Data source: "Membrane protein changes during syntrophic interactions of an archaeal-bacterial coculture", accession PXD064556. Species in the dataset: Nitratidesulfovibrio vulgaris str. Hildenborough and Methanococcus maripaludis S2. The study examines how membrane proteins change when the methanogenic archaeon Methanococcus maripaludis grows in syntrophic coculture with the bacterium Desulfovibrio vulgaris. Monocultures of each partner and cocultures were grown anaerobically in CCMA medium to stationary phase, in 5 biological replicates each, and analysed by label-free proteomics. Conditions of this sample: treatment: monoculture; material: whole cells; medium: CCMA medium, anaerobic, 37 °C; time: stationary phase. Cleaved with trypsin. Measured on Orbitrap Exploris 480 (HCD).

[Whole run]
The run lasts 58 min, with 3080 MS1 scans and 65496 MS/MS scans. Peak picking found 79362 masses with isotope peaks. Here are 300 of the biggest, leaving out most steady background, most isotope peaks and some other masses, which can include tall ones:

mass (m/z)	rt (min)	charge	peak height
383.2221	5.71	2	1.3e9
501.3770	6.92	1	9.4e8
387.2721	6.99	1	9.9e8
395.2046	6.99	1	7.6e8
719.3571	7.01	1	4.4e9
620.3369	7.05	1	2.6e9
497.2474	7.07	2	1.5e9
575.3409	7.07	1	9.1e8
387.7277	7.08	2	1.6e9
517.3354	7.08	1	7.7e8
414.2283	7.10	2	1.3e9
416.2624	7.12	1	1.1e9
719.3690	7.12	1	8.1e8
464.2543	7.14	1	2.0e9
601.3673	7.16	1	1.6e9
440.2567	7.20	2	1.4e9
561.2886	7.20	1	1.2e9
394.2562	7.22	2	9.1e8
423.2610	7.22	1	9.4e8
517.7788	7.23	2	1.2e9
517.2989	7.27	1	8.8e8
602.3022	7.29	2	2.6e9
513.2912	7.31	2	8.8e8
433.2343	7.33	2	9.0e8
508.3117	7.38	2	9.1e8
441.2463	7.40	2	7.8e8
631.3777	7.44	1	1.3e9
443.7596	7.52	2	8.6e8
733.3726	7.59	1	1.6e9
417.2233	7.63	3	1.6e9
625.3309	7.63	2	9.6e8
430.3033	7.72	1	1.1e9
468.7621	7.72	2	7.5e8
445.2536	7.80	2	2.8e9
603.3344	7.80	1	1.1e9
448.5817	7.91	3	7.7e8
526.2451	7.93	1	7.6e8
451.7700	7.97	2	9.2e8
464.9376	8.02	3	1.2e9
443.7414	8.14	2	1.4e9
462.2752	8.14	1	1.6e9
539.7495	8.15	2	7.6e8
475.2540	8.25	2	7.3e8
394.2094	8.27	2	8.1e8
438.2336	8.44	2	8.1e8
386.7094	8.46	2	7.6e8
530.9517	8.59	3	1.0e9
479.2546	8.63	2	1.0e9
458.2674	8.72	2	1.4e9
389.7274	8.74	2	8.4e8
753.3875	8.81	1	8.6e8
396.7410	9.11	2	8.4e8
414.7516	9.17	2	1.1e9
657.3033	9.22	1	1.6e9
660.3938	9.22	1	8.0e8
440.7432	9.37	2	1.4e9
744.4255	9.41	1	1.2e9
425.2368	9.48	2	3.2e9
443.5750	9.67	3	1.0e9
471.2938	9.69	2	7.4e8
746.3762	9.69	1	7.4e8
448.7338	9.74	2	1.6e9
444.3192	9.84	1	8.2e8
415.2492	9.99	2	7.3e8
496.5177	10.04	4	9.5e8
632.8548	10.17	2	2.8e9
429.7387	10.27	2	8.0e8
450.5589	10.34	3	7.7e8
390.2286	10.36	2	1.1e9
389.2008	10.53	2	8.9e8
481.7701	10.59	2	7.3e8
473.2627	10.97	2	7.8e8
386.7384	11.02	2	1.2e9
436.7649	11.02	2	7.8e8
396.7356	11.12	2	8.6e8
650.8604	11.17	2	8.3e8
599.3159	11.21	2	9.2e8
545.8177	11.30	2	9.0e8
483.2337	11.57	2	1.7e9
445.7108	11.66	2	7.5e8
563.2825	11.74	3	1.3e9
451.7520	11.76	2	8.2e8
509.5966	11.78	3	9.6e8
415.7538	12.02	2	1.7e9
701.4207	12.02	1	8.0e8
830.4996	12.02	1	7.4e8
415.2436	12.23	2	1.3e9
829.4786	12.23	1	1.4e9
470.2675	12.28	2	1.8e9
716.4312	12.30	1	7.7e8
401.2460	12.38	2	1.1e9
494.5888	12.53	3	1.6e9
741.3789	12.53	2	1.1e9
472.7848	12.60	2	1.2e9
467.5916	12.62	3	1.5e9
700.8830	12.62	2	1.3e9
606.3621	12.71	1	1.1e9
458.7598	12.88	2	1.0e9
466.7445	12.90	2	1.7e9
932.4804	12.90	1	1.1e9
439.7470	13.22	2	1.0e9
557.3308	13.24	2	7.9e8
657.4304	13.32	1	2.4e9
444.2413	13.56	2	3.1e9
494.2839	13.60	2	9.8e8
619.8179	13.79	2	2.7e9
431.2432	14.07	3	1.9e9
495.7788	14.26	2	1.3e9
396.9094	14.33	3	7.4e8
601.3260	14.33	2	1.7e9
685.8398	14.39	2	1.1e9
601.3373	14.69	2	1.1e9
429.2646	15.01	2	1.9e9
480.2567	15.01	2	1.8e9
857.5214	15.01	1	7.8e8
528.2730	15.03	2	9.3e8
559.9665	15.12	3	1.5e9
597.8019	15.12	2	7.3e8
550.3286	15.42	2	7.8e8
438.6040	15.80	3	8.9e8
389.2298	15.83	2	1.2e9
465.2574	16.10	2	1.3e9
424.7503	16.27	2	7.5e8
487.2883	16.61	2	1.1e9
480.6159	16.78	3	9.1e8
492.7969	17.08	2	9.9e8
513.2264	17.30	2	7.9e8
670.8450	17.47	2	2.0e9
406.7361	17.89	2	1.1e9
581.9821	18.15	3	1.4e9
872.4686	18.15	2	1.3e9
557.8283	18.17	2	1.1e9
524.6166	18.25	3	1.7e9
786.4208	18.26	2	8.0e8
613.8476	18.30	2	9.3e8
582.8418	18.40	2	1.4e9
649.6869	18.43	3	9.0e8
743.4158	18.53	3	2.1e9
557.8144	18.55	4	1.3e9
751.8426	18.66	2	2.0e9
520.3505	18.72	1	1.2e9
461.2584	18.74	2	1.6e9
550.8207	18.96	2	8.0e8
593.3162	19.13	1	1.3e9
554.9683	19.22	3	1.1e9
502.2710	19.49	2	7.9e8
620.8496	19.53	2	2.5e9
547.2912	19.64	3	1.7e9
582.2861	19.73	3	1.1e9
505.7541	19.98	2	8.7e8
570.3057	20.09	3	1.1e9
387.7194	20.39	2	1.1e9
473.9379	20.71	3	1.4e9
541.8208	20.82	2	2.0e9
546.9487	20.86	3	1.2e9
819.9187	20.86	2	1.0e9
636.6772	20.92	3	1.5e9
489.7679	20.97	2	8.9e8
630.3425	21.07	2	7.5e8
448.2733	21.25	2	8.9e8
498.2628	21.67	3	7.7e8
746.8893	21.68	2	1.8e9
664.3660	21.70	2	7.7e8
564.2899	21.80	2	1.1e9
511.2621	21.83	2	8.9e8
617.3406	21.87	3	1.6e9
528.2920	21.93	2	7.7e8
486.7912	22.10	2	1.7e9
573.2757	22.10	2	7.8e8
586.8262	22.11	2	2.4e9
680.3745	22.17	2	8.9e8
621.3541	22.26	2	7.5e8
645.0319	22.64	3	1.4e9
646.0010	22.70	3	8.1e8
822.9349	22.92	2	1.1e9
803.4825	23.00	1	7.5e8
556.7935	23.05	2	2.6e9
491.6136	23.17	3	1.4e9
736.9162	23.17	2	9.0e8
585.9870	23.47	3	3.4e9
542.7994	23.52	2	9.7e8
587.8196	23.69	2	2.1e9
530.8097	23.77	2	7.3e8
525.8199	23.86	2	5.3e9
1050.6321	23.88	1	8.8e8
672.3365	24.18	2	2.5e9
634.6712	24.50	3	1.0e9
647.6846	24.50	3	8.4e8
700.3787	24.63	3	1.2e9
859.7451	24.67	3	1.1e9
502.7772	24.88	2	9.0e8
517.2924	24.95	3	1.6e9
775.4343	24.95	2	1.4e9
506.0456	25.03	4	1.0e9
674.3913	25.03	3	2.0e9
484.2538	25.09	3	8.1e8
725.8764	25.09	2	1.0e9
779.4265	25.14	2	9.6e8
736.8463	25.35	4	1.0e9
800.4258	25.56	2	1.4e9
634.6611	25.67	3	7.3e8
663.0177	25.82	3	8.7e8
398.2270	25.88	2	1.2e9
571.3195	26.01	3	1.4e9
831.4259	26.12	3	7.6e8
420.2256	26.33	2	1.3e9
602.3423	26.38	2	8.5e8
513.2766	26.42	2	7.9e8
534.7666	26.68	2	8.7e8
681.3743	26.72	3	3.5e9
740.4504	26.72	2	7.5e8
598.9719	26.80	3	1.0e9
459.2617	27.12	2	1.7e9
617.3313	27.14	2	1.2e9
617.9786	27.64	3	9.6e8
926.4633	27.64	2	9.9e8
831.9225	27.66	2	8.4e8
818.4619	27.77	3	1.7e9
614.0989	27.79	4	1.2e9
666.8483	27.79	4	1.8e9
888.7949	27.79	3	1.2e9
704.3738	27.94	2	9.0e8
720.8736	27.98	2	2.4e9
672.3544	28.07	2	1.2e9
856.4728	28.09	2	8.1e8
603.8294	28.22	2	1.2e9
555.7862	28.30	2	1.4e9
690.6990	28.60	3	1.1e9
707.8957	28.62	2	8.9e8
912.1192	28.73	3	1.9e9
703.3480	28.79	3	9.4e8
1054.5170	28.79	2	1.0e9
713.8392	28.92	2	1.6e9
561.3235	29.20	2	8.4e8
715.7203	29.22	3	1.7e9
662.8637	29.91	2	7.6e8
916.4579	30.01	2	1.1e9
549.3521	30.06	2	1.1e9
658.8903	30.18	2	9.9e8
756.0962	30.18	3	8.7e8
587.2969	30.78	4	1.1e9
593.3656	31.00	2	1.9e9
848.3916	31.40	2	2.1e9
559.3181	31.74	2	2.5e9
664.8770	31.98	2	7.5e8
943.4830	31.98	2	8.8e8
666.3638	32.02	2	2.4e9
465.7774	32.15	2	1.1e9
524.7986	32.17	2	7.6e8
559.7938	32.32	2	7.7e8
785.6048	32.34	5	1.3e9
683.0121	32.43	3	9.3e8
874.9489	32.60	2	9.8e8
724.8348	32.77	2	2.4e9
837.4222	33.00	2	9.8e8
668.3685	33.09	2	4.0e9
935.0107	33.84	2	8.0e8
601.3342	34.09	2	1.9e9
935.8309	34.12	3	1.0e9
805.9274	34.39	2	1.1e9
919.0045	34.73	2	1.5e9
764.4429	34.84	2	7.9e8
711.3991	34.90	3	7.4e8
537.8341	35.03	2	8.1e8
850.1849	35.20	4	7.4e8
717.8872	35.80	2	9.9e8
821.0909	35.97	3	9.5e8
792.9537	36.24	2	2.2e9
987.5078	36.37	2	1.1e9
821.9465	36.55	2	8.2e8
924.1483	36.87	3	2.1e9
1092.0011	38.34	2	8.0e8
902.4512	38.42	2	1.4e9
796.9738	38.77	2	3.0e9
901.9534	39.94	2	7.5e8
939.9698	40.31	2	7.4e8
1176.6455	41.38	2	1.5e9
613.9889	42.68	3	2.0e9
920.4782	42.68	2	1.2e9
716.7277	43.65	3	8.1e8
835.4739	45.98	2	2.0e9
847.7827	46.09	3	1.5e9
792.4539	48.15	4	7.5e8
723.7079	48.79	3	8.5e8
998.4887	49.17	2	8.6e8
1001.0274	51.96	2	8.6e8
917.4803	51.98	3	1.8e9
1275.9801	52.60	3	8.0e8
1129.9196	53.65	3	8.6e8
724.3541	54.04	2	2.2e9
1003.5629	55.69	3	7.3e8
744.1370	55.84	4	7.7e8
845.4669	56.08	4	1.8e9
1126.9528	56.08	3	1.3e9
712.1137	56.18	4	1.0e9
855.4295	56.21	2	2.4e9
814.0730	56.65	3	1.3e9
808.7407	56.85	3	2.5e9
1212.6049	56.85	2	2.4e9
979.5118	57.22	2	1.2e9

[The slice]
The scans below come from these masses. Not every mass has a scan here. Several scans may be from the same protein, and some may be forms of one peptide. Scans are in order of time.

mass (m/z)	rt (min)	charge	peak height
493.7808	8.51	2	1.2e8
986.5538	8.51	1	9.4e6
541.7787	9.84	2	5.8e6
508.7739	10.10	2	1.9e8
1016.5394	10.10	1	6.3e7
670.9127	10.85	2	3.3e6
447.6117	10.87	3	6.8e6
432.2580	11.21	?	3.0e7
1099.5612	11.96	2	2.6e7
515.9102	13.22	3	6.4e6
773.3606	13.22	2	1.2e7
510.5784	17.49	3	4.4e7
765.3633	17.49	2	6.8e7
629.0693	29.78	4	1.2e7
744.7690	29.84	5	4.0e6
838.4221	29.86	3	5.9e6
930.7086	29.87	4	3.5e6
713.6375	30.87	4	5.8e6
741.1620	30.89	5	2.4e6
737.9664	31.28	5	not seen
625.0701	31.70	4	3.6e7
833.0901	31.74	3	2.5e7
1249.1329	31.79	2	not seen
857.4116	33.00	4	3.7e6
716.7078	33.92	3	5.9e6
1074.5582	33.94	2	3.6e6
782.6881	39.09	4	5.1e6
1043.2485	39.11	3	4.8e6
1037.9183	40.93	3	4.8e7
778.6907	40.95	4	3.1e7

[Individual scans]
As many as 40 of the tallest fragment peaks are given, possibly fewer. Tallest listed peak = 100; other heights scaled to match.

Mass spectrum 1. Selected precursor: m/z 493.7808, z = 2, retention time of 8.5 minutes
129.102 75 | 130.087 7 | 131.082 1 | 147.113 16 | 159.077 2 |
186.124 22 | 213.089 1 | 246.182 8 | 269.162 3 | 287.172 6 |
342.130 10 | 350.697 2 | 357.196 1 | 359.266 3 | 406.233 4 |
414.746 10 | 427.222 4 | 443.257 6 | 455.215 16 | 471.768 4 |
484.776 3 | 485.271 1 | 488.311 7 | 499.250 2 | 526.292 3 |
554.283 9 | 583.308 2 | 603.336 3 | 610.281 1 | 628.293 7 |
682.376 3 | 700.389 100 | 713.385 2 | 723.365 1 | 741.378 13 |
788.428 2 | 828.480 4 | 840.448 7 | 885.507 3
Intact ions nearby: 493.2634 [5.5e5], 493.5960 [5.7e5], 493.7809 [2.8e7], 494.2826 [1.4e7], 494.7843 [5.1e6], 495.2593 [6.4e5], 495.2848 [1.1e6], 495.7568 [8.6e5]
Explained peaks:
147.113 y(1) +K
246.182 y(2) +V
359.266 y(3) +I
488.311 y(4) +E
603.336 y(5) +D
700.389 y(6) +P
350.697 y(6)^2
828.480 y(7) +K
414.746 y(7)^2
885.507 y(8) +G
443.257 y(8)^2
159.077 b(2) +TG
287.172 b(3) +K
499.250 b(5) +PD
628.293 b(6) +E
741.378 b(7) +I
840.448 b(8) +V
129.102 y(1)-18
130.087 y(1)-17
682.376 y(6)-18
406.233 y(7)-17^2
269.162 b(3)-18
610.281 b(6)-18
723.365 b(7)-18
131.082 a(2)
713.385 a(7)
484.776 p-18^2
485.271 p-17^2
186.124 int(GK)
213.089 int(PD)
342.130 int(PDE)
455.215 int(PDEI)
554.283 int(PDEIV)
Likeliest peptide: TGKPDEIVK (confidence 0.99)
Protein: Methyl coenzyme M reductase, component A2 (atwA, Q6LZK7)

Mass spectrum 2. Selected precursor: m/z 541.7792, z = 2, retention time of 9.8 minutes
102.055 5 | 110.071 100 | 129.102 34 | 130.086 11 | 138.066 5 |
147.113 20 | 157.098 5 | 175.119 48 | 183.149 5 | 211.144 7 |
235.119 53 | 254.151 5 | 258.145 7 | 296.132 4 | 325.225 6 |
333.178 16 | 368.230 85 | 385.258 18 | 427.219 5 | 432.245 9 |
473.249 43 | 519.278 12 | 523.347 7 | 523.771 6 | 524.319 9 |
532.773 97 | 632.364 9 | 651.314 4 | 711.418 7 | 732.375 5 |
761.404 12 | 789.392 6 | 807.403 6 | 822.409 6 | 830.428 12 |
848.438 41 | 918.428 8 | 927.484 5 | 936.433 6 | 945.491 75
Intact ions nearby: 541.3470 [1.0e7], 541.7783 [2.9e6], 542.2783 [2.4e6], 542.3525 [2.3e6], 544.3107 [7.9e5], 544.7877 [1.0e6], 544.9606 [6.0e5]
Explained peaks:
147.113 y(1) +K
333.178 y(3) +GE
432.245 y(4) +V
519.278 y(5) +S
632.364 y(6) +L
761.404 y(7) +E
848.438 y(8) +S
945.491 y(9) +P
473.249 y(9)^2
235.119 b(2) +HP
651.314 b(6)
807.403 b(8) +VG
129.102 y(1)-18
130.086 y(1)-17
258.145 y(2)-18
830.428 y(8)-18
927.484 y(9)-18
732.375 b(7)-18
789.392 b(8)-18
918.428 b(9)-18
532.773 p-18^2
157.098 int(VG)
427.219 int(PSEL)
102.055 immonium E
110.071 immonium H
Likeliest peptide: HPSELSVGEK (confidence 0.99)
Protein: Methyl coenzyme M reductase, component A2 (atwA, Q6LZK7)

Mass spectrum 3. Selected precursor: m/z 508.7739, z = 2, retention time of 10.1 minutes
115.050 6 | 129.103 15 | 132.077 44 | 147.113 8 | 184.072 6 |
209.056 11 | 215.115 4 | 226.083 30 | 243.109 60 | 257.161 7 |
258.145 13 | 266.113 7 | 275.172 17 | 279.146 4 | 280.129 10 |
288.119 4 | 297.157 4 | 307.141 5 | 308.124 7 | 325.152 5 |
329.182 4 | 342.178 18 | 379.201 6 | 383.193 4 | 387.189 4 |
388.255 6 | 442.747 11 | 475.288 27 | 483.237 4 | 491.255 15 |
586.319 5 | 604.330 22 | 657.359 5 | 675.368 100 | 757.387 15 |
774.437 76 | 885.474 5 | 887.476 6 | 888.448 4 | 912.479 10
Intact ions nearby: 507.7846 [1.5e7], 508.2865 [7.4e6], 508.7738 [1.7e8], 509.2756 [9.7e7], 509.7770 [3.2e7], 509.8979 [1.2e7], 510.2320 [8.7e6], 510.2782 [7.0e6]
Explained peaks:
147.113 y(1) +K
275.172 y(2) +Q
388.255 y(3) +I
475.288 y(4) +S
604.330 y(5) +E
675.368 y(6) +A
774.437 y(7) +V
243.109 b(2) +NQ
342.178 b(3) +V
129.103 y(1)-18
257.161 y(2)-18
258.145 y(2)-17
586.319 y(5)-18
657.359 y(6)-18
329.182 y(6)-18^2
885.474 y(8)-17
442.747 y(8)-18^2
226.083 b(2)-17
325.152 b(3)-17
215.115 a(2)
288.119 int(AES)
387.189 int(VAES)
Likeliest peptide: NQVAESIQK (confidence 0.99)
Protein: Methyl coenzyme M reductase, component A2 (atwA, Q6LZK7)

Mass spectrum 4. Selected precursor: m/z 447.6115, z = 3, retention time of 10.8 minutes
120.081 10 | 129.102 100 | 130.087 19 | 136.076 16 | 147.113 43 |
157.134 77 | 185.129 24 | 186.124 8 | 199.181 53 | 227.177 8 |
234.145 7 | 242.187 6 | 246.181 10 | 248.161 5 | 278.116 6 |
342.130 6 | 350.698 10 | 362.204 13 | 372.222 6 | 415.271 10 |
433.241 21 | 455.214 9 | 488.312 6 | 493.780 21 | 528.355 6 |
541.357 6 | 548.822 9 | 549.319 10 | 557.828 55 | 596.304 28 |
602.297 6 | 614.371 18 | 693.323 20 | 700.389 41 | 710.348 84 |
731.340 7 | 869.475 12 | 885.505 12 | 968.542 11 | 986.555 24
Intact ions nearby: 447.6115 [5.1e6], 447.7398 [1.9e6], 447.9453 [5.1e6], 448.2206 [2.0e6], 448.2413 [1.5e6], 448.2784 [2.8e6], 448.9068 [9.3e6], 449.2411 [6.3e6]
Against scan 1, this peptide measures about 354.27 Da heavier. Shared peaks include that scan's y(1), y(2), y(4), y(6), y(6)^2 and y(8).
Explained peaks:
147.113 y(1) +K
246.181 y(2) +V
488.312 y(4) +EI
700.389 y(6) +PD
350.698 y(6)^2
885.505 y(8) +GK
986.555 y(9) +T
493.780 y(9)^2
557.828 y(10)^2 +K
372.222 y(10)^3
614.371 y(11)^2 +I
227.177 b(2) +II
129.102 y(1)-18
130.087 y(1)-17
968.542 y(9)-18
548.822 y(10)-18^2
549.319 y(10)-17^2
199.181 a(2)
186.124 int(GK)
242.187 int(IK)
342.130 int(PDE)
415.271 int(KTGK)
455.214 int(PDEI)
Likeliest peptide: IIKTGKPDEIVK (confidence 0.99)
Protein: Methyl coenzyme M reductase, component A2 (atwA, Q6LZK7)
Likely also present: ALNYANTK [z=2] - b(2) 185.129, y(2) 248.161, y(3) 362.204, y(4) 433.241, y(5) 596.304, y(6) 710.348

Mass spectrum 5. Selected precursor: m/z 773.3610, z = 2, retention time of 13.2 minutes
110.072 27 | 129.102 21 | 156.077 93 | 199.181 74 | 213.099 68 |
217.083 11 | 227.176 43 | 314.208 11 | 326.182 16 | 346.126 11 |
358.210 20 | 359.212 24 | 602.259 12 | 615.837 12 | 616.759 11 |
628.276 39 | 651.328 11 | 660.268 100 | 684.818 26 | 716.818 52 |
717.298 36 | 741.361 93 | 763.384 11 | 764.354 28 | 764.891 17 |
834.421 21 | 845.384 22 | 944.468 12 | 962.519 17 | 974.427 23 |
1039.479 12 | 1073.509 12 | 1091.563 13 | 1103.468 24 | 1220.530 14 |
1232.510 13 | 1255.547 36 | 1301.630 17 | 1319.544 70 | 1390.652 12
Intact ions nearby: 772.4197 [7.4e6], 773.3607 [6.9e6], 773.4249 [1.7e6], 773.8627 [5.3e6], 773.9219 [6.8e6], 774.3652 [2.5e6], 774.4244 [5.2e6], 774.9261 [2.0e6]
Explained peaks:
156.077 y(1) +H
213.099 y(2) +G
326.182 y(3) +I
602.259 y(5) +EM(ox)
845.384 y(7) +KD
974.427 y(8) +E
1103.468 y(9) +E
1232.510 y(10) +E
616.759 y(10)^2
1319.544 y(11) +S
716.818 y(12)^2 +L
227.176 b(2) +IL
314.208 b(3) +S
944.468 b(8)
1073.509 b(9) +E
1220.530 b(10) +M(ox)
1390.652 b(12) +IG
1255.547 y(11)-64
684.818 y(12)-64^2
199.181 a(2)
741.361 p-64^2
764.354 p-18^2
217.083 int(SE)
346.126 int(SEE)
110.072 immonium H
Likeliest peptide: ILSEEEKDEM(ox)IGH (confidence 0.99)
Protein: Methyl coenzyme M reductase, component A2 (atwA, Q6LZK7)
Likely also present: KVDLEKAASTEEVK [z=2] - y(7) 763.384, y(8) 834.421, y(9) 962.519, y(10) 1091.563

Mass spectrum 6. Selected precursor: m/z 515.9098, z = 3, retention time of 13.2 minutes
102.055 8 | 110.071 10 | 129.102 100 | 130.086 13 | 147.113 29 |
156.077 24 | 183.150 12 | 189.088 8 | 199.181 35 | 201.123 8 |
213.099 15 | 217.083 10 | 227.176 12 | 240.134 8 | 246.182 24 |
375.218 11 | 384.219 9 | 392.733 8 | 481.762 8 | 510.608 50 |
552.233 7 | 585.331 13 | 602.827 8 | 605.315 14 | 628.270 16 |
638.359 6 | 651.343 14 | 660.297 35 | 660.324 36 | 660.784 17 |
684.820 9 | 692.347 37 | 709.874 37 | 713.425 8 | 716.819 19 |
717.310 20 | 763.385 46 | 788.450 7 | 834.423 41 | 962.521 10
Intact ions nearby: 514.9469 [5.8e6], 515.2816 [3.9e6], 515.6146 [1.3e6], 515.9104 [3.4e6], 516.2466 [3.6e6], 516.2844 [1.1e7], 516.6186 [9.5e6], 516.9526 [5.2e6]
The same neutral mass as scan 5, in a different charge state and at about the same time. The peaks in common include scan 5's b(2), y(1), y(2) and y(12)^2.
Explained peaks:
156.077 y(1) +H
213.099 y(2) +G
552.233 y(9)^2
716.819 y(12)^2 +LSE
227.176 b(2) +IL
684.820 y(12)-64^2
199.181 a(2)
102.055 immonium E
110.071 immonium H
Likeliest peptide: ILSEEEKDEM(ox)IGH (confidence 0.90)
Protein: Methyl coenzyme M reductase, component A2 (atwA, Q6LZK7)

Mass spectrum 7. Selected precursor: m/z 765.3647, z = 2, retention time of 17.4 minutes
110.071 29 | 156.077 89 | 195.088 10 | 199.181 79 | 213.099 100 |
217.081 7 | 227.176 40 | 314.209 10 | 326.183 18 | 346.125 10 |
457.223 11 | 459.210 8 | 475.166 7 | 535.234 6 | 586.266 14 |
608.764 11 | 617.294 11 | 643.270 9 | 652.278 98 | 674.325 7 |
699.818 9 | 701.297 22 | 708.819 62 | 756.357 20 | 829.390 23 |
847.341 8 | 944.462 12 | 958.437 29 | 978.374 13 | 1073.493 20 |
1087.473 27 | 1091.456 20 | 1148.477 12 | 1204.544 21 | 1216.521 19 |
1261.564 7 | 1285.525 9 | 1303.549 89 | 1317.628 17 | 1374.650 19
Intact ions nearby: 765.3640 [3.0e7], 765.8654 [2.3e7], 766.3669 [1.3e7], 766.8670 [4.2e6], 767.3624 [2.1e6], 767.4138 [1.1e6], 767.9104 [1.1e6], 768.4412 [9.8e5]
Relative to scan 5, this peptide measures about 15.99 Da lighter. Shared peaks include that scan's b(2), b(3), b(8), b(9), y(1), y(2) and y(3). Moved by the same mass: scan 5's b(10) to 1204.544, b(12) to 1374.650, y(5) to 586.266, y(7) to 829.390, y(8) to 958.437.
Explained peaks:
156.077 y(1) +H
213.099 y(2) +G
326.183 y(3) +I
457.223 y(4) +M
586.266 y(5) +E
701.297 y(6) +D
829.390 y(7) +K
958.437 y(8) +E
1087.473 y(9) +E
1216.521 y(10) +E
608.764 y(10)^2
1303.549 y(11) +S
652.278 y(11)^2
708.819 y(12)^2 +L
227.176 b(2) +IL
314.209 b(3) +S
944.462 b(8)
1073.493 b(9) +E
1204.544 b(10) +M
1317.628 b(11) +I
1374.650 b(12) +G
195.088 y(2)-18
535.234 y(9)-18^2
643.270 y(11)-18^2
699.818 y(12)-18^2
199.181 a(2)
756.357 p-18^2
217.081 int(SE)
346.125 int(SEE)
459.210 int(LSEE)
475.166 int(SEEE)
110.071 immonium H
Likeliest peptide: ILSEEEKDEMIGH (confidence 0.99)
Protein: Methyl coenzyme M reductase, component A2 (atwA, Q6LZK7)

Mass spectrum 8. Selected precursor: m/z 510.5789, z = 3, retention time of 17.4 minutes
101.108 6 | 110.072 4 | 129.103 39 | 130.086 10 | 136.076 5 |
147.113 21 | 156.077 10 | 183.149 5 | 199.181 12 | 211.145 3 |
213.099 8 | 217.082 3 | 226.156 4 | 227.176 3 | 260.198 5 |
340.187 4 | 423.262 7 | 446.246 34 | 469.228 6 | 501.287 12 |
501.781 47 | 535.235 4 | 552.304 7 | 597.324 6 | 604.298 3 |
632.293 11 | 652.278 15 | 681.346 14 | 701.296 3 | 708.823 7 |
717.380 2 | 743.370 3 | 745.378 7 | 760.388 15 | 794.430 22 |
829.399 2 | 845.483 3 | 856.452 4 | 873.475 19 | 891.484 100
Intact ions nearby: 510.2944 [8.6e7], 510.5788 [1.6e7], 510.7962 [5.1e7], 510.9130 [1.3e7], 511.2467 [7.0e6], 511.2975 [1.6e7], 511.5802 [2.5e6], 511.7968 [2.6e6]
Same neutral mass as scan 7, at another charge and at about the same time. The peaks in common include scan 7's b(2), y(1), y(2), y(6), y(11)^2 and y(12)^2.
Explained peaks:
156.077 y(1) +H
213.099 y(2) +G
701.296 y(6)
652.278 y(11)^2
708.823 y(12)^2 +L
227.176 b(2) +IL
535.235 y(9)-18^2
199.181 a(2)
101.108 immonium K
110.072 immonium H
Likeliest peptide: ILSEEEKDEMIGH (confidence 0.90)
Protein: Methyl coenzyme M reductase, component A2 (atwA, Q6LZK7)
Likely also present: KPIEEYLK [z=2] - y(1) 147.113, b(2) 226.156, y(2) 260.198, y(3) 423.262, y(4) 552.304, b(5) 597.324, y(5) 681.346, b(6) 760.388, y(6) 794.430, b(7) 873.475, y(7) 891.484

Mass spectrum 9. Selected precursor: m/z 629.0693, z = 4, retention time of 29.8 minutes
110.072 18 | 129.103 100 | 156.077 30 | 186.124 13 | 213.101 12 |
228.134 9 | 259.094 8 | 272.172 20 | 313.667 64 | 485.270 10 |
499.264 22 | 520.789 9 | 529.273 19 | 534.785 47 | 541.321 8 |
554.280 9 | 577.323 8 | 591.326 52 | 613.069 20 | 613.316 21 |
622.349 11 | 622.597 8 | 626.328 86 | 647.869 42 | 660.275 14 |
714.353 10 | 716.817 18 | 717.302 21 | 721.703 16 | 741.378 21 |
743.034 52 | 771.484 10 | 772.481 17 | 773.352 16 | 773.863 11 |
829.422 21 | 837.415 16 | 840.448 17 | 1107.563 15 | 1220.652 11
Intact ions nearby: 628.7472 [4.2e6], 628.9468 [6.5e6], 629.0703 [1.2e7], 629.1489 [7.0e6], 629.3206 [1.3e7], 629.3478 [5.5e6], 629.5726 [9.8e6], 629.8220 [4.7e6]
Compared with scan 6, the neutral mass is about 967.54 Da heavier. Recurring here: that scan's y(1), y(2) and y(12)^2.
Explained peaks:
156.077 y(1) +H
213.101 y(2) +G
660.275 y(11)^2
716.817 y(12)^2 +L
773.352 y(13)^2 +I
837.415 y(14)^2 +K
743.034 y(19)^3
741.378 b(7)
840.448 b(8) +V
541.321 b(10)^2 +KI
613.069 p-64^4
554.280 int(PDEIV)
110.072 immonium H
613.316 p-64^4 13C
Likeliest peptide: TGKPDEIVKILSEEEKDEM(ox)IGH (confidence 0.90)
Protein: Methyl coenzyme M reductase, component A2 (atwA, Q6LZK7)

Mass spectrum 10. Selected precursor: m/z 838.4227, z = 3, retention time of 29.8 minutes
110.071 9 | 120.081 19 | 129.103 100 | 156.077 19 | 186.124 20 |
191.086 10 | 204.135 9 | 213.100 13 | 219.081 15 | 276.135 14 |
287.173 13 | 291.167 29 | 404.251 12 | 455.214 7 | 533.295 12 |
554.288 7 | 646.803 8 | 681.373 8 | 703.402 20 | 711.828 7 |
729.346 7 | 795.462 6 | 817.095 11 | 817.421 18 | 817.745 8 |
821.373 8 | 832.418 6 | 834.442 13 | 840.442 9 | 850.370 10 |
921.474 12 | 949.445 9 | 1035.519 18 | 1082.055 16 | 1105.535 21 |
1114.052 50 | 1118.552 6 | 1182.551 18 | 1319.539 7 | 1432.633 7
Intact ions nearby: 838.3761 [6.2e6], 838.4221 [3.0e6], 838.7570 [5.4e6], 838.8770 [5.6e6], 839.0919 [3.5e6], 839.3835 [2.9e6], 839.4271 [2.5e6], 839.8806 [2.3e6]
The same neutral mass as scan 9, at another charge and at about the same time. Recurring here: scan 9's b(8), y(1) and y(2).
Explained peaks:
156.077 y(1) +H
213.100 y(2) +G
1319.539 y(11)
1432.633 y(12) +L
1114.052 y(19)^2
287.173 b(3) +TGK
840.442 b(8)
1082.055 y(19)-64^2
1105.535 y(19)-17^2
817.095 p-64^3
832.418 p-18^3
455.214 int(PDEI)
554.288 int(PDEIV)
110.071 immonium H
Likeliest peptide: TGKPDEIVKILSEEEKDEM(ox)IGH (confidence 0.90)
Protein: Methyl coenzyme M reductase, component A2 (atwA, Q6LZK7)
Likely also present: SMFQM(ox)NSMGLEISGK [z=2] - y(2) 204.135, b(2) 219.081, y(3) 291.167, y(4) 404.251, y(5) 533.295, y(7) 703.402, y(8) 834.442, y(9) 921.474, y(10) 1035.519, y(11) 1182.551

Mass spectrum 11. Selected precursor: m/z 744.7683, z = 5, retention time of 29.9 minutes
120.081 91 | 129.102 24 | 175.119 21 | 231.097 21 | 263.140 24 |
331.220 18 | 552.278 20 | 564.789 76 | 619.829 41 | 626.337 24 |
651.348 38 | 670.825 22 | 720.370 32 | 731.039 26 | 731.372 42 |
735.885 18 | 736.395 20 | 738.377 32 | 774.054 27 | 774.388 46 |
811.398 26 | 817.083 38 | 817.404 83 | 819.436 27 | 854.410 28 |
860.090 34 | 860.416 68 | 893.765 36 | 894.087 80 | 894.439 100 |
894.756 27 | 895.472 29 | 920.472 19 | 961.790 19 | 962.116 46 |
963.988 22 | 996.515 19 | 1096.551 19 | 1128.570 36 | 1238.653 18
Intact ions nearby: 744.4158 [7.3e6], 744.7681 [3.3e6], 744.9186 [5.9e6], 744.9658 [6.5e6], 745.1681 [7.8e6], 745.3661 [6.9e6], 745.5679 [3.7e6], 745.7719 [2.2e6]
Explained peaks:
175.119 y(1) +R
626.337 y(5)
1238.653 y(11)
619.829 y(11)^2
731.039 y(19)^3
774.054 y(20)^3 +E
860.090 y(22)^3 +EE
893.765 y(23)^3 +T
961.790 y(25)^3 +GF
552.278 b(5)
651.348 b(6) +V
738.377 b(7) +S
860.416 b(23)^3
720.370 b(7)-18
819.436 b(8)-18
120.081 immonium F
731.372 y(19)^3 13C
774.388 y(20)^3 13C
962.116 y(25)^3 13C
Likeliest peptide: AEHTLVSVGFTEEEAENMLEKHPSELSVGEKHR (confidence 0.90)
Protein: Methyl coenzyme M reductase, component A2 (atwA, Q6LZK7)

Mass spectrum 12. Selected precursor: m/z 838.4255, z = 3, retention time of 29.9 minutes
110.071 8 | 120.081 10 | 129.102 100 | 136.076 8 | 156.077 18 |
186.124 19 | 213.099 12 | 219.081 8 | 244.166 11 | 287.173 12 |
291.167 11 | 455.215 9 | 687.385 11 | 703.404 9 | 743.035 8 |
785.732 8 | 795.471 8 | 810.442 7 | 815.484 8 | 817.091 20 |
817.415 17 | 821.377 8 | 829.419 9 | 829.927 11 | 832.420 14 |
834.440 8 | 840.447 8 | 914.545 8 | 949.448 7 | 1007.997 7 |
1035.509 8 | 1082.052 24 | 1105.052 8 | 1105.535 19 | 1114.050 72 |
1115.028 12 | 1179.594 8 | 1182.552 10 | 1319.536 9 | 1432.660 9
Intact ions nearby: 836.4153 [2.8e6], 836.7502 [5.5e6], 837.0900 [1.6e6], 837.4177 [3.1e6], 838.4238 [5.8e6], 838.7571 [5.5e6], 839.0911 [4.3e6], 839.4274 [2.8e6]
The same neutral mass as scan 9, in a different charge state and at about the same time. Shared peaks include that scan's b(8), y(1), y(2) and y(19)^3.
Explained peaks:
156.077 y(1) +H
213.099 y(2) +G
1319.536 y(11)
1007.997 y(17)^2
1114.050 y(19)^2 +PD
743.035 y(19)^3
785.732 y(20)^3 +K
287.173 b(3) +TGK
840.447 b(8)
1179.594 b(21)^2
1082.052 y(19)-64^2
1105.052 y(19)-18^2
1105.535 y(19)-17^2
817.091 p-64^3
832.420 p-18^3
455.215 int(PDEI)
110.071 immonium H
Likeliest peptide: TGKPDEIVKILSEEEKDEM(ox)IGH (confidence 0.90)
Protein: Methyl coenzyme M reductase, component A2 (atwA, Q6LZK7)
Likely also present: SMFQM(ox)NSMGLEISGK [z=2] - b(2) 219.081, y(3) 291.167, y(7) 703.404, y(8) 834.440, y(11) 1182.552

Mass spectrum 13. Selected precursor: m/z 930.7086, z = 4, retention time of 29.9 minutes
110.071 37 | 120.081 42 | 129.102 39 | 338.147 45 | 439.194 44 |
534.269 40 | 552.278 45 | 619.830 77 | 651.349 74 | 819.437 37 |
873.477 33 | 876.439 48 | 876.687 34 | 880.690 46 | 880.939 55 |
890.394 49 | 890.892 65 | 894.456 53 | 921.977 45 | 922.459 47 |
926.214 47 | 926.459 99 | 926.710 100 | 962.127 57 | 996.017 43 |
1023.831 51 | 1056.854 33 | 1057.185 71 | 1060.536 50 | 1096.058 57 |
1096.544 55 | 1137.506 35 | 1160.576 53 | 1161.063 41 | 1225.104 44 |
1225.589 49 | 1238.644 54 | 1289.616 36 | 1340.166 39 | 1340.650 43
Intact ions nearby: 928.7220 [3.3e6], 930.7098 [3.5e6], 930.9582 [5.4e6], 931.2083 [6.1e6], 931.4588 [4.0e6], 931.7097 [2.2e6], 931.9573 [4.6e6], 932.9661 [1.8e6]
Same neutral mass as scan 11, at another charge and at about the same time. Recurring here: scan 11's b(5), b(6), y(11) and y(11)^2.
Explained peaks:
1238.644 y(11)
619.830 y(11)^2
873.477 y(15)^2
996.017 y(17)^2 +NM
1060.536 y(18)^2 +E
1096.058 y(19)^2 +A
1160.576 y(20)^2 +E
1225.104 y(21)^2 +E
1289.616 y(22)^2 +E
1023.831 y(27)^3
1056.854 y(28)^3 +V
880.690 y(31)^4 +HTL
338.147 b(3) +AEH
439.194 b(4) +T
552.278 b(5) +L
651.349 b(6) +V
534.269 b(5)-18
819.437 b(8)-18
926.214 p-18^4
926.459 p-17^4
110.071 immonium H
120.081 immonium F
880.939 y(31)^4 13C
926.710 p-17^4 13C
1057.185 y(28)^3 13C
Likeliest peptide: AEHTLVSVGFTEEEAENMLEKHPSELSVGEKHR (confidence 0.90)
Protein: Methyl coenzyme M reductase, component A2 (atwA, Q6LZK7)

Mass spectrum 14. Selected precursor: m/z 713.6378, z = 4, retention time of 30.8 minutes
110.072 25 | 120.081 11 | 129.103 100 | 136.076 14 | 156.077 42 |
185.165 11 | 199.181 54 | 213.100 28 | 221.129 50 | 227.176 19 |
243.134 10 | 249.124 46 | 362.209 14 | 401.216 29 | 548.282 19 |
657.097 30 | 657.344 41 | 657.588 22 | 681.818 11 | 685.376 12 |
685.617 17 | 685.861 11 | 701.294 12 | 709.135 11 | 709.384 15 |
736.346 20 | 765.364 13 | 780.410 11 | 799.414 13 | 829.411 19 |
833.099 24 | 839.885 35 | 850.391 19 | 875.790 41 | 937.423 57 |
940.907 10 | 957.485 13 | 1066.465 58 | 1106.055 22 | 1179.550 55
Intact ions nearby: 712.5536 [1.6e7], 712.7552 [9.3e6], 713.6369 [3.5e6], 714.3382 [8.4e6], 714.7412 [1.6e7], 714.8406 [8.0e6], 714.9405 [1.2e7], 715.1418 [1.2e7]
Against scan 8, the neutral mass is about 1321.81 Da heavier. Recurring here: scan 8's b(2), y(1), y(2) and y(6).
Explained peaks:
156.077 y(1) +H
213.100 y(2) +G
701.294 y(6)
765.364 y(13)^2
829.411 y(14)^2 +K
1106.055 y(19)^2
780.410 y(20)^3 +K
799.414 y(21)^3 +G
833.099 y(22)^3 +T
875.790 y(23)^3 +K
657.097 y(23)^4
227.176 b(2) +II
199.181 a(2)
709.135 p-18^4
709.384 p-17^4
110.072 immonium H
657.344 y(23)^4 13C
Likeliest peptide: IIKTGKPDEIVKILSEEEKDEMIGH (confidence 0.90)
Protein: Methyl coenzyme M reductase, component A2 (atwA, Q6LZK7)
Likely also present: TFLESNGMFPER [z=2] - b(2) 249.124, b(3) 362.209, y(3) 401.216, y(4) 548.282, y(6) 736.346, y(7) 850.391, y(8) 937.423, y(9) 1066.465, y(10) 1179.550

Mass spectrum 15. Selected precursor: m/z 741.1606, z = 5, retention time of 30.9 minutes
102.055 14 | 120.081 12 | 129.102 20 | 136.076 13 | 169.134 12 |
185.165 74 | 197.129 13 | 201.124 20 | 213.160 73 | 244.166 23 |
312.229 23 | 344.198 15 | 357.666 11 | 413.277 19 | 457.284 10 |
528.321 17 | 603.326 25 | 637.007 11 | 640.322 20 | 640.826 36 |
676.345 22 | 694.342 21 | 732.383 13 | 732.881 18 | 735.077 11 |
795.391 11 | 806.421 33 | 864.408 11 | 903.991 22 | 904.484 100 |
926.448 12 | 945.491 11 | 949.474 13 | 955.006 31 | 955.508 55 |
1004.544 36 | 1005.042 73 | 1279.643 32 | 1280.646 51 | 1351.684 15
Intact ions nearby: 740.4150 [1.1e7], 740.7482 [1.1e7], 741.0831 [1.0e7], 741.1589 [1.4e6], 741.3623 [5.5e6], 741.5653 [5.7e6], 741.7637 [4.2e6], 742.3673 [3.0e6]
Explained peaks:
945.491 y(9)
949.474 y(17)^2
357.666 b(6)^2
129.102 y(1)-18
102.055 immonium E
120.081 immonium F
Likeliest peptide: M(ox)KAEHTLVSVGFTEEEAENMLEKHPSELSVGEK (confidence 0.55)
Protein: Methyl coenzyme M reductase, component A2 (atwA, Q6LZK7), if the peptide is right

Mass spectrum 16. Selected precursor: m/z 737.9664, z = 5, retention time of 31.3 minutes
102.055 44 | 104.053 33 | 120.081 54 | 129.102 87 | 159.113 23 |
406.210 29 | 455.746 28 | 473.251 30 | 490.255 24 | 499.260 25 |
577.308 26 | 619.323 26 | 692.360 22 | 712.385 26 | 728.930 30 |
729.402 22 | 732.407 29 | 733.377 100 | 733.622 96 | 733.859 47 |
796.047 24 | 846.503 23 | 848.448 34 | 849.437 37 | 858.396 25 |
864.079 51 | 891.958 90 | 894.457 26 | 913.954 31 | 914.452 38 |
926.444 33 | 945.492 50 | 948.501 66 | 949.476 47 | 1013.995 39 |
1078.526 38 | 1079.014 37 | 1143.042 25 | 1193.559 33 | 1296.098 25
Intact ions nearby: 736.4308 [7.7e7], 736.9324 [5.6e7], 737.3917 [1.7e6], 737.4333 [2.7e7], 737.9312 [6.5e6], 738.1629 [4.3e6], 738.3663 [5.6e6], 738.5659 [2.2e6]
Compared with scan 2, the neutral mass is about 2603.25 Da heavier. Shared peaks include that scan's y(8), y(9) and y(9)^2.
Explained peaks:
848.448 y(8)
945.492 y(9) +P
473.251 y(9)^2
849.437 y(15)^2
913.954 y(16)^2 +E
949.476 y(17)^2 +A
1013.995 y(18)^2 +E
1078.526 y(19)^2 +E
1143.042 y(20)^2 +E
1193.559 y(21)^2 +T
796.047 y(21)^3
864.079 y(23)^3 +GF
406.210 b(7)^2
455.746 b(8)^2 +V
499.260 b(9)^2 +S
577.308 b(11)^2 +VG
914.452 b(24)^3
129.102 y(1)-18
490.255 b(9)-18^2
692.360 b(13)-18^2
102.055 immonium E
104.053 immonium M
120.081 immonium F
Likeliest peptide: MKAEHTLVSVGFTEEEAENMLEKHPSELSVGEK (confidence 0.90)
Protein: Methyl coenzyme M reductase, component A2 (atwA, Q6LZK7)

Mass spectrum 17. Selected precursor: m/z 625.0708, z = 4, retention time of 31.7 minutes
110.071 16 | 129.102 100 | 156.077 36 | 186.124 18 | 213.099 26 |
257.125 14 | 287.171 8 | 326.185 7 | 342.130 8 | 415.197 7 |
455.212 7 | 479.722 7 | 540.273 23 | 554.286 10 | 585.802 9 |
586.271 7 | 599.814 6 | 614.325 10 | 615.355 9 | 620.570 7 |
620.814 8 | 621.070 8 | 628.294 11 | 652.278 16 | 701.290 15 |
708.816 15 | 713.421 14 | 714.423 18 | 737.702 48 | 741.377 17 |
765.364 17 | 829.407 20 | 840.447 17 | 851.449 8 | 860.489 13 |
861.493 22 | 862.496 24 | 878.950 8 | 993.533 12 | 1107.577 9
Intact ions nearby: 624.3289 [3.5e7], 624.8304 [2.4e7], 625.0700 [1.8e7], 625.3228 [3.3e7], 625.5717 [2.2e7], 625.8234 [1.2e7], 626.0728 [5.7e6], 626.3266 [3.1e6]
Against scan 10, this peptide measures about 15.99 Da lighter. Recurring here: that scan's b(3), b(8), y(1) and y(2).
Explained peaks:
156.077 y(1) +H
213.099 y(2) +G
326.185 y(3) +I
586.271 y(5) +EM
701.290 y(6) +D
415.197 y(7)^2 +K
479.722 y(8)^2 +E
652.278 y(11)^2 +SEE
708.816 y(12)^2 +L
765.364 y(13)^2 +I
829.407 y(14)^2 +K
878.950 y(15)^2 +V
737.702 y(19)^3
287.171 b(3) +TGK
628.294 b(6) +PDE
741.377 b(7) +I
840.447 b(8) +V
620.570 p-18^4
620.814 p-17^4
186.124 int(GK)
342.130 int(PDE)
455.212 int(PDEI)
554.286 int(PDEIV)
110.071 immonium H
621.070 p-17^4 13C
Likeliest peptide: TGKPDEIVKILSEEEKDEMIGH (confidence 0.99)
Protein: Methyl coenzyme M reductase, component A2 (atwA, Q6LZK7)

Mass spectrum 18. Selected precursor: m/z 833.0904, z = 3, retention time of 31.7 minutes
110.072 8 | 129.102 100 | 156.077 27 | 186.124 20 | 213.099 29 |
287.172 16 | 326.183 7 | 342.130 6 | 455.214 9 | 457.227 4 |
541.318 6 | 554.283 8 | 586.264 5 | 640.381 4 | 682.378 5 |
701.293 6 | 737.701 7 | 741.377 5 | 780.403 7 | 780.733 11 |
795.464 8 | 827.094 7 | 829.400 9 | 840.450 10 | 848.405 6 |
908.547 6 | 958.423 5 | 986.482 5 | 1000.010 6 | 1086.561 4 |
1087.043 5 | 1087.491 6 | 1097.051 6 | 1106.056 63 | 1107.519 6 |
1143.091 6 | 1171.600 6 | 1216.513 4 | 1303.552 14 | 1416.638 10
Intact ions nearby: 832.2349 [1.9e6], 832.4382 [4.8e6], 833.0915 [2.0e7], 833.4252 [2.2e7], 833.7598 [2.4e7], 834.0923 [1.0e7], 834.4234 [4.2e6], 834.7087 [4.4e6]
The same neutral mass as scan 17, in a different charge state and at about the same time. Shared peaks include scan 17's b(7), b(8), y(1), y(2), y(3), y(5), y(6) and y(19)^3.
Explained peaks:
156.077 y(1) +H
213.099 y(2) +G
326.183 y(3) +I
457.227 y(4) +M
586.264 y(5) +E
701.293 y(6) +D
829.400 y(7) +K
958.423 y(8) +E
1087.491 y(9) +E
1216.513 y(10) +E
1303.552 y(11) +S
1416.638 y(12) +L
1000.010 y(17)^2
1106.056 y(19)^2 +PD
737.701 y(19)^3
780.403 y(20)^3 +K
287.172 b(3) +TGK
741.377 b(7)
840.450 b(8) +V
541.318 b(10)^2 +KI
1086.561 b(19)^2
1143.091 b(20)^2 +I
1171.600 b(21)^2 +G
1097.051 y(19)-18^2
827.094 p-18^3
186.124 int(GK)
342.130 int(PDE)
455.214 int(PDEI)
554.283 int(PDEIV)
682.378 int(PDEIVK)
110.072 immonium H
780.733 y(20)^3 13C
Likeliest peptide: TGKPDEIVKILSEEEKDEMIGH (confidence 0.99)
Protein: Methyl coenzyme M reductase, component A2 (atwA, Q6LZK7)

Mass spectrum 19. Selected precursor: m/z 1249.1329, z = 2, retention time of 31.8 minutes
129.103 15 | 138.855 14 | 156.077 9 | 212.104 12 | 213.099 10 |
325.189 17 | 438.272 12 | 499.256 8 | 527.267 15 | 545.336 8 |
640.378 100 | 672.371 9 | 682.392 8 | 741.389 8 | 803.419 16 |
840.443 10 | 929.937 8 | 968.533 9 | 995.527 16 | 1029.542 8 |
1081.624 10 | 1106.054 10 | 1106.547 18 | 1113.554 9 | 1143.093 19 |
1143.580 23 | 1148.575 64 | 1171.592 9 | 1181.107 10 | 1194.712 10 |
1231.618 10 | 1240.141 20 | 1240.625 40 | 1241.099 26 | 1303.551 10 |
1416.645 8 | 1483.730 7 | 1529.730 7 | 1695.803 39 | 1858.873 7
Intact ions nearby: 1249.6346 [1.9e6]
Same neutral mass as scan 18, in a different charge state and at about the same time. Recurring here: that scan's b(8), b(20)^2, b(21)^2, y(1), y(2), y(11), y(12) and y(19)^2.
Explained peaks:
156.077 y(1) +H
213.099 y(2) +G
1303.551 y(11)
1416.645 y(12) +L
1529.730 y(13) +I
1106.054 y(19)^2
499.256 b(5)
741.389 b(7) +EI
840.443 b(8) +V
968.533 b(9) +K
1081.624 b(10) +I
1194.712 b(11) +L
1143.093 b(20)^2
1171.592 b(21)^2 +G
1240.141 p-18^2
1240.625 p-17^2
1106.547 y(19)^2 13C
Likeliest peptide: TGKPDEIVKILSEEEKDEMIGH (confidence 0.90)
Protein: Methyl coenzyme M reductase, component A2 (atwA, Q6LZK7)

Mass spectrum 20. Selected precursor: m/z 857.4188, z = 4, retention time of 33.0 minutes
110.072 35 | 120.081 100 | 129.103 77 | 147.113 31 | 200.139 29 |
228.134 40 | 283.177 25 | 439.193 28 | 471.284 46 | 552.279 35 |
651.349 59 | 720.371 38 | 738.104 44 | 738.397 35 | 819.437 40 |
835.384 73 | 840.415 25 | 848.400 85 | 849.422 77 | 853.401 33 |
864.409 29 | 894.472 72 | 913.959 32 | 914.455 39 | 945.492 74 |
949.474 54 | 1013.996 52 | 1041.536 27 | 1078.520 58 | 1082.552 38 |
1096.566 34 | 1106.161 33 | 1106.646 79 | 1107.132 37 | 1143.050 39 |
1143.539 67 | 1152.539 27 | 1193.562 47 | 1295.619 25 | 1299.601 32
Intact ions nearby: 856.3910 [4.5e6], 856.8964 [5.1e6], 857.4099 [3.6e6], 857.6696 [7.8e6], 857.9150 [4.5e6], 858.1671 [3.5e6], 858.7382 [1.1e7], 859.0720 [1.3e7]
Compared with scan 16, the neutral mass is about 259.15 Da lighter. Shared peaks include scan 16's y(9), y(15)^2, y(16)^2, y(17)^2, y(18)^2, y(19)^2, y(20)^2 and y(21)^2.
Explained peaks:
147.113 y(1) +K
945.492 y(9)
1082.552 y(10) +H
849.422 y(15)^2
913.959 y(16)^2 +E
949.474 y(17)^2 +A
1013.996 y(18)^2 +E
1078.520 y(19)^2 +E
1143.050 y(20)^2 +E
1193.562 y(21)^2 +T
1295.619 y(23)^2 +GF
439.193 b(4)
552.279 b(5) +L
651.349 b(6) +V
894.472 b(9) +SVG
1041.536 b(10) +F
129.103 y(1)-18
720.371 b(7)-18
819.437 b(8)-18
110.072 immonium H
120.081 immonium F
914.455 y(16)^2 13C
Likeliest peptide: AEHTLVSVGFTEEEAENMLEKHPSELSVGEK (confidence 0.99)
Protein: Methyl coenzyme M reductase, component A2 (atwA, Q6LZK7)

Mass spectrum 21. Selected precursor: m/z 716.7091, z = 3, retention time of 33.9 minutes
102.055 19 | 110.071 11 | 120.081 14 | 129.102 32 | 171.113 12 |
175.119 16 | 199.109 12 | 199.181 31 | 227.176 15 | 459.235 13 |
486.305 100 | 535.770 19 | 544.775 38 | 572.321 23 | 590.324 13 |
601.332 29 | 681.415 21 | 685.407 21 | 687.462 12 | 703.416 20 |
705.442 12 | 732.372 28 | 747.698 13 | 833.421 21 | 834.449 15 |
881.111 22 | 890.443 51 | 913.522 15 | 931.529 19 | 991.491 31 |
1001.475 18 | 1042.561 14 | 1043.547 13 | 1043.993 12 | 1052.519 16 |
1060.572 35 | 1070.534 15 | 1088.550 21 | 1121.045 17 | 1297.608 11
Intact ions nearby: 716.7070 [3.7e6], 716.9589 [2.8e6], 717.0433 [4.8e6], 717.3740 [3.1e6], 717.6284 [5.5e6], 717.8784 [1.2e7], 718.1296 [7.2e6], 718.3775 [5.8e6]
Explained peaks:
175.119 y(1) +R
486.305 y(4) +PIT
601.332 y(5) +D
732.372 y(6) +M
833.421 y(7) +T
890.443 y(8) +G
991.491 y(9) +T
1088.550 y(10) +P
544.775 y(10)^2
703.416 b(6)
931.529 b(8) +LD
1060.572 b(9) +E
1070.534 y(10)-18
535.770 y(10)-18^2
459.235 b(4)-18
572.321 b(5)-18
685.407 b(6)-18
913.522 b(8)-18
1042.561 b(9)-18
102.055 a(1)
199.109 a(2)
199.181 int(LI-28)
227.176 int(LI)
687.462 int(PHLILL)
110.071 immonium H
Likeliest peptide: EPHLILLDEPTGTMDPITR (confidence 0.99)
Protein: Methyl coenzyme M reductase, component A2 (atwA, Q6LZK7)

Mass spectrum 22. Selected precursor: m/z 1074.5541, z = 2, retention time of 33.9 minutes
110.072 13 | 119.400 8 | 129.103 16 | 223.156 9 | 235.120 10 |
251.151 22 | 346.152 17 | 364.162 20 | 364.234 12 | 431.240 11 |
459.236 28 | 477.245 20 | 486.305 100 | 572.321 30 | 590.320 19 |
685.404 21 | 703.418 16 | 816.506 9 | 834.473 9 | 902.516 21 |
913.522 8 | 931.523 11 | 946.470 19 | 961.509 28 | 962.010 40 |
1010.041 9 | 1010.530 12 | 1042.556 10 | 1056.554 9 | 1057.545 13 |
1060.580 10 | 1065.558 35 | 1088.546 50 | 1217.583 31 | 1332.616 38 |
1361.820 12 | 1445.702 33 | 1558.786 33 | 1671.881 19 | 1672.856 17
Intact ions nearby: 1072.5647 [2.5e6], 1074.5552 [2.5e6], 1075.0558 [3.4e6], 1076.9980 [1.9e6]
Same neutral mass as scan 21, in a different charge state and at about the same time. Shared peaks include scan 21's b(6), b(8), b(9), y(4) and y(10).
Explained peaks:
486.305 y(4)
1088.546 y(10)
1217.583 y(11) +E
1332.616 y(12) +D
1445.702 y(13) +L
1558.786 y(14) +L
1671.881 y(15) +I
961.509 y(17)^2 +HL
1010.041 y(18)^2 +P
364.162 b(3) +EPH
477.245 b(4) +L
590.320 b(5) +I
703.418 b(6) +L
816.506 b(7) +L
931.523 b(8) +D
1060.580 b(9) +E
346.152 b(3)-18
459.236 b(4)-18
572.321 b(5)-18
685.404 b(6)-18
913.522 b(8)-18
1042.556 b(9)-18
1065.558 p-18^2
223.156 int(HL-28)
235.120 int(PH)
251.151 int(HL)
364.234 int(HLI)
110.072 immonium H
962.010 y(17)^2 13C
Likeliest peptide: EPHLILLDEPTGTMDPITR (confidence 0.99)
Protein: Methyl coenzyme M reductase, component A2 (atwA, Q6LZK7)

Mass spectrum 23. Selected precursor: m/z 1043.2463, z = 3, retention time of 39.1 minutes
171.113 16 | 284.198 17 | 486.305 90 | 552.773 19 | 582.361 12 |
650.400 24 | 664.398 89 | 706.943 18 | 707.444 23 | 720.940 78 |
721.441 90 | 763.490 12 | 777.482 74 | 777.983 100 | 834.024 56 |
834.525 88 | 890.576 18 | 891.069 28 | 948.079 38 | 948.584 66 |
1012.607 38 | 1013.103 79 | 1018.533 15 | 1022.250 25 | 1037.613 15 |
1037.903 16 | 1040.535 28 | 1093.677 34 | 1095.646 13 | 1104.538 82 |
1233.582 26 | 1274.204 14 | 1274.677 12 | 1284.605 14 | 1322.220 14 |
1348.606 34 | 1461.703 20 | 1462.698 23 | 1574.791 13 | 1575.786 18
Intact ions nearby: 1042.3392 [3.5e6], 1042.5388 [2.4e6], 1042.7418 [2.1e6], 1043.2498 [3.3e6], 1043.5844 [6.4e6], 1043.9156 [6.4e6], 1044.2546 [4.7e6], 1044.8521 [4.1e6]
Explained peaks:
486.305 y(4)
1104.538 y(10)
552.773 y(10)^2
1233.582 y(11) +E
1348.606 y(12) +D
1461.703 y(13) +L
1574.791 y(14) +L
171.113 b(2) +VA
284.198 b(3) +L
582.361 b(6) +AQV
1093.677 b(10)
664.398 b(12)^2 +PH
720.940 b(13)^2 +L
777.482 b(14)^2 +I
834.024 b(15)^2 +L
948.079 b(17)^2 +LD
1012.607 b(18)^2 +E
1040.535 y(10)-64
1284.605 y(12)-64
721.441 b(13)^2 13C
777.983 b(14)^2 13C
834.525 b(15)^2 13C
948.584 b(17)^2 13C
1013.103 b(18)^2 13C
1462.698 y(13) 13C
1575.786 y(14) 13C
Likeliest peptide: VALAQVLIREPHLILLDEPTGTM(ox)DPITR (confidence 0.90)
Protein: Methyl coenzyme M reductase, component A2 (atwA, Q6LZK7)

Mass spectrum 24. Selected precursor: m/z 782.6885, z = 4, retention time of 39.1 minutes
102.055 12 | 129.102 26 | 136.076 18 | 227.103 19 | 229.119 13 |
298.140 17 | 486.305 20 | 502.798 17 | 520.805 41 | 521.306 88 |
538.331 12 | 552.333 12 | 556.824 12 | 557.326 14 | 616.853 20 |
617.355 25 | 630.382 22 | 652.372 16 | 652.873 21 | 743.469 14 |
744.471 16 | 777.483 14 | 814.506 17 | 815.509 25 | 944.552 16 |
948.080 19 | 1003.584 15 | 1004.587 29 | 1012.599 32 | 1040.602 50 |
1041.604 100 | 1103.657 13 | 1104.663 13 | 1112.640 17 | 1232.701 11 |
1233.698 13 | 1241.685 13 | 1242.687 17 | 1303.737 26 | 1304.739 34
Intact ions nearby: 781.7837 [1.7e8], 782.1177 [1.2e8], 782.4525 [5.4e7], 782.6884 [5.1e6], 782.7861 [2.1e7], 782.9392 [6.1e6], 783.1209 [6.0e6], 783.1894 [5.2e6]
Same neutral mass as scan 23, at another charge and at about the same time. Shared peaks include that scan's b(14)^2, b(17)^2, b(18)^2 and y(4).
Explained peaks:
486.305 y(4)
777.483 b(14)^2
948.080 b(17)^2 +LLD
1012.599 b(18)^2 +E
538.331 b(10)-18^2
1003.584 b(18)-18^2
102.055 immonium E
Likeliest peptide: VALAQVLIREPHLILLDEPTGTM(ox)DPITR (confidence 0.60)
Protein: Methyl coenzyme M reductase, component A2 (atwA, Q6LZK7), if the peptide is right
Likely also present: YKLKIEEVVEAPEAIALEVAK [z=3] - y(6) 630.382, y(7) 743.469, y(8) 814.506, y(10) 1040.602

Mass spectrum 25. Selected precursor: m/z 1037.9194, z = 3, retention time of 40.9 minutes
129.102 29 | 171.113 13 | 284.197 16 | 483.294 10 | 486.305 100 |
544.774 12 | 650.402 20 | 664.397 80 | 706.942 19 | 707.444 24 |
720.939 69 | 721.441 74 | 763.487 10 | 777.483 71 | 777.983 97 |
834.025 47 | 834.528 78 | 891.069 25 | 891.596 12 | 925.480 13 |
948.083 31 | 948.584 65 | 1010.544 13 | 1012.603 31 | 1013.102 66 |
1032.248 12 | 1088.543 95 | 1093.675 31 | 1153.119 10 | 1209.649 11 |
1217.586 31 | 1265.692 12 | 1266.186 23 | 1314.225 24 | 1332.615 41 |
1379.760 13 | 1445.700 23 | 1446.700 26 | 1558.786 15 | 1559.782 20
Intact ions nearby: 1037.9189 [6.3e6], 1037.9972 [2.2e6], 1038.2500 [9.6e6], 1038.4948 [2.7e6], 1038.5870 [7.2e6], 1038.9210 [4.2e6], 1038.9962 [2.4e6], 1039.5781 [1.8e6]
Compared with scan 23, this peptide measures about 15.98 Da lighter. The peaks in common include scan 23's b(10), b(12)^2, b(13)^2, b(14)^2, b(15)^2, b(17)^2, b(18)^2 and y(4). Shifted by that mass, divided by the ion's charge: that scan's y(10) to 1088.543, y(10)^2 to 544.774, y(11) to 1217.586, y(12) to 1332.615, y(13) to 1445.700.
Explained peaks:
486.305 y(4)
1088.543 y(10)
544.774 y(10)^2
1217.586 y(11) +E
1332.615 y(12) +D
1445.700 y(13) +L
1558.786 y(14) +L
1265.692 y(22)^2
171.113 b(2) +VA
284.197 b(3) +L
483.294 b(5) +AQ
1093.675 b(10)
664.397 b(12)^2 +PH
720.939 b(13)^2 +L
777.483 b(14)^2 +I
834.025 b(15)^2 +L
948.083 b(17)^2 +LD
1012.603 b(18)^2 +E
1032.248 p-17^3
721.441 b(13)^2 13C
777.983 b(14)^2 13C
834.528 b(15)^2 13C
948.584 b(17)^2 13C
1013.102 b(18)^2 13C
1266.186 y(22)^2 13C
1446.700 y(13) 13C
1559.782 y(14) 13C
Likeliest peptide: VALAQVLIREPHLILLDEPTGTMDPITR (confidence 0.90)
Protein: Methyl coenzyme M reductase, component A2 (atwA, Q6LZK7)

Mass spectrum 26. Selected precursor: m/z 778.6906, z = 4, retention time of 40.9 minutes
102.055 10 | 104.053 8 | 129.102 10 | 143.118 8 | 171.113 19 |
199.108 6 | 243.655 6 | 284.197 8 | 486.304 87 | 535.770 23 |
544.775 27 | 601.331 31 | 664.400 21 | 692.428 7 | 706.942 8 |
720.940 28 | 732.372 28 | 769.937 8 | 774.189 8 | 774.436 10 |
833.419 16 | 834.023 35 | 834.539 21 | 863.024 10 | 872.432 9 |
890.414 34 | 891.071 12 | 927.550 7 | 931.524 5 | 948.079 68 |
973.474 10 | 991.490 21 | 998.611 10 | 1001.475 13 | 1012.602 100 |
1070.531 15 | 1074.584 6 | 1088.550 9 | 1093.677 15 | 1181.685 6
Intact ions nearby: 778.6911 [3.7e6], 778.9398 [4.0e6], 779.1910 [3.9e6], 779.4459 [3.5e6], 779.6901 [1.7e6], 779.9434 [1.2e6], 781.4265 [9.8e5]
Same neutral mass as scan 25, in a different charge state and at about the same time. Recurring here: scan 25's b(12)^2, b(13)^2, b(15)^2, b(17)^2, b(18)^2, y(4), y(10) and y(10)^2.
Explained peaks:
486.304 y(4)
243.655 y(4)^2
601.331 y(5) +D
732.372 y(6) +M
833.419 y(7) +T
991.490 y(9) +TG
1088.550 y(10) +P
544.775 y(10)^2
171.113 b(2) +VA
284.197 b(3) +L
1093.677 b(10)
664.400 b(12)^2 +PH
720.940 b(13)^2 +L
834.023 b(15)^2 +IL
948.079 b(17)^2 +LD
1012.602 b(18)^2 +E
872.432 y(8)-18
973.474 y(9)-18
1070.531 y(10)-18
535.770 y(10)-18^2
1181.685 b(22)-18^2
143.118 a(2)
774.189 p-18^4
774.436 p-17^4
199.108 int(PT)
102.055 immonium E
104.053 immonium M
Likeliest peptide: VALAQVLIREPHLILLDEPTGTMDPITR (confidence 0.90)
Protein: Methyl coenzyme M reductase, component A2 (atwA, Q6LZK7)

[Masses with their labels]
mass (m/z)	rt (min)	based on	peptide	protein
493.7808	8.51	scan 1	TGKPDEIVK	atwA
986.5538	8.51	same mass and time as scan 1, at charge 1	TGKPDEIVK	atwA
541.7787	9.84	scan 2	HPSELSVGEK	atwA
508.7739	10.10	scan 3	NQVAESIQK	atwA
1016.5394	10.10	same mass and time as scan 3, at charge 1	NQVAESIQK	atwA
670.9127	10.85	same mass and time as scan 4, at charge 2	IIKTGKPDEIVK	atwA
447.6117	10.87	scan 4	IIKTGKPDEIVK	atwA
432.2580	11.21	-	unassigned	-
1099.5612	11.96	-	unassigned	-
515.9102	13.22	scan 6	ILSEEEKDEM(ox)IGH	atwA
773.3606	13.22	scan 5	ILSEEEKDEM(ox)IGH	atwA
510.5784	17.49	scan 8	ILSEEEKDEMIGH	atwA
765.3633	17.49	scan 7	ILSEEEKDEMIGH	atwA
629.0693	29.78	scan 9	TGKPDEIVKILSEEEKDEM(ox)IGH	atwA
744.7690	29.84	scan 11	AEHTLVSVGFTEEEAENMLEKHPSELSVGEKHR	atwA
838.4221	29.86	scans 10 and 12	TGKPDEIVKILSEEEKDEM(ox)IGH	atwA
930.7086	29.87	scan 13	AEHTLVSVGFTEEEAENMLEKHPSELSVGEKHR	atwA
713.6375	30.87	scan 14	IIKTGKPDEIVKILSEEEKDEMIGH	atwA
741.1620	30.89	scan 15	M(ox)KAEHTLVSVGFTEEEAENMLEKHPSELSVGEK (uncertain)	atwA, if the peptide is right
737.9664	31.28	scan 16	MKAEHTLVSVGFTEEEAENMLEKHPSELSVGEK	atwA
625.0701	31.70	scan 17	TGKPDEIVKILSEEEKDEMIGH	atwA
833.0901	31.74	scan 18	TGKPDEIVKILSEEEKDEMIGH	atwA
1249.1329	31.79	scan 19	TGKPDEIVKILSEEEKDEMIGH	atwA
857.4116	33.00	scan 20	AEHTLVSVGFTEEEAENMLEKHPSELSVGEK	atwA
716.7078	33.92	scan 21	EPHLILLDEPTGTMDPITR	atwA
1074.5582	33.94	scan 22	EPHLILLDEPTGTMDPITR	atwA
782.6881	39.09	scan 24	VALAQVLIREPHLILLDEPTGTM(ox)DPITR (uncertain)	atwA, if the peptide is right
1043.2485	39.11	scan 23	VALAQVLIREPHLILLDEPTGTM(ox)DPITR	atwA
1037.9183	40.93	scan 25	VALAQVLIREPHLILLDEPTGTMDPITR	atwA
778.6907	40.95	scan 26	VALAQVLIREPHLILLDEPTGTMDPITR	atwA

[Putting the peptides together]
- Scans 1, 2, 3, 4, 5, 6, 7, 8, 9, 10, 11, 12, 13, 14, 16, 17, 18, 19, 20, 21, 22, 23, 25 and 26: 12 peptides of Methyl coenzyme M reductase, component A2 (atwA, Q6LZK7). These scans cover residues 402-473 and 507-531 of its 531 residues. Scans 15 and 24 may belong here too.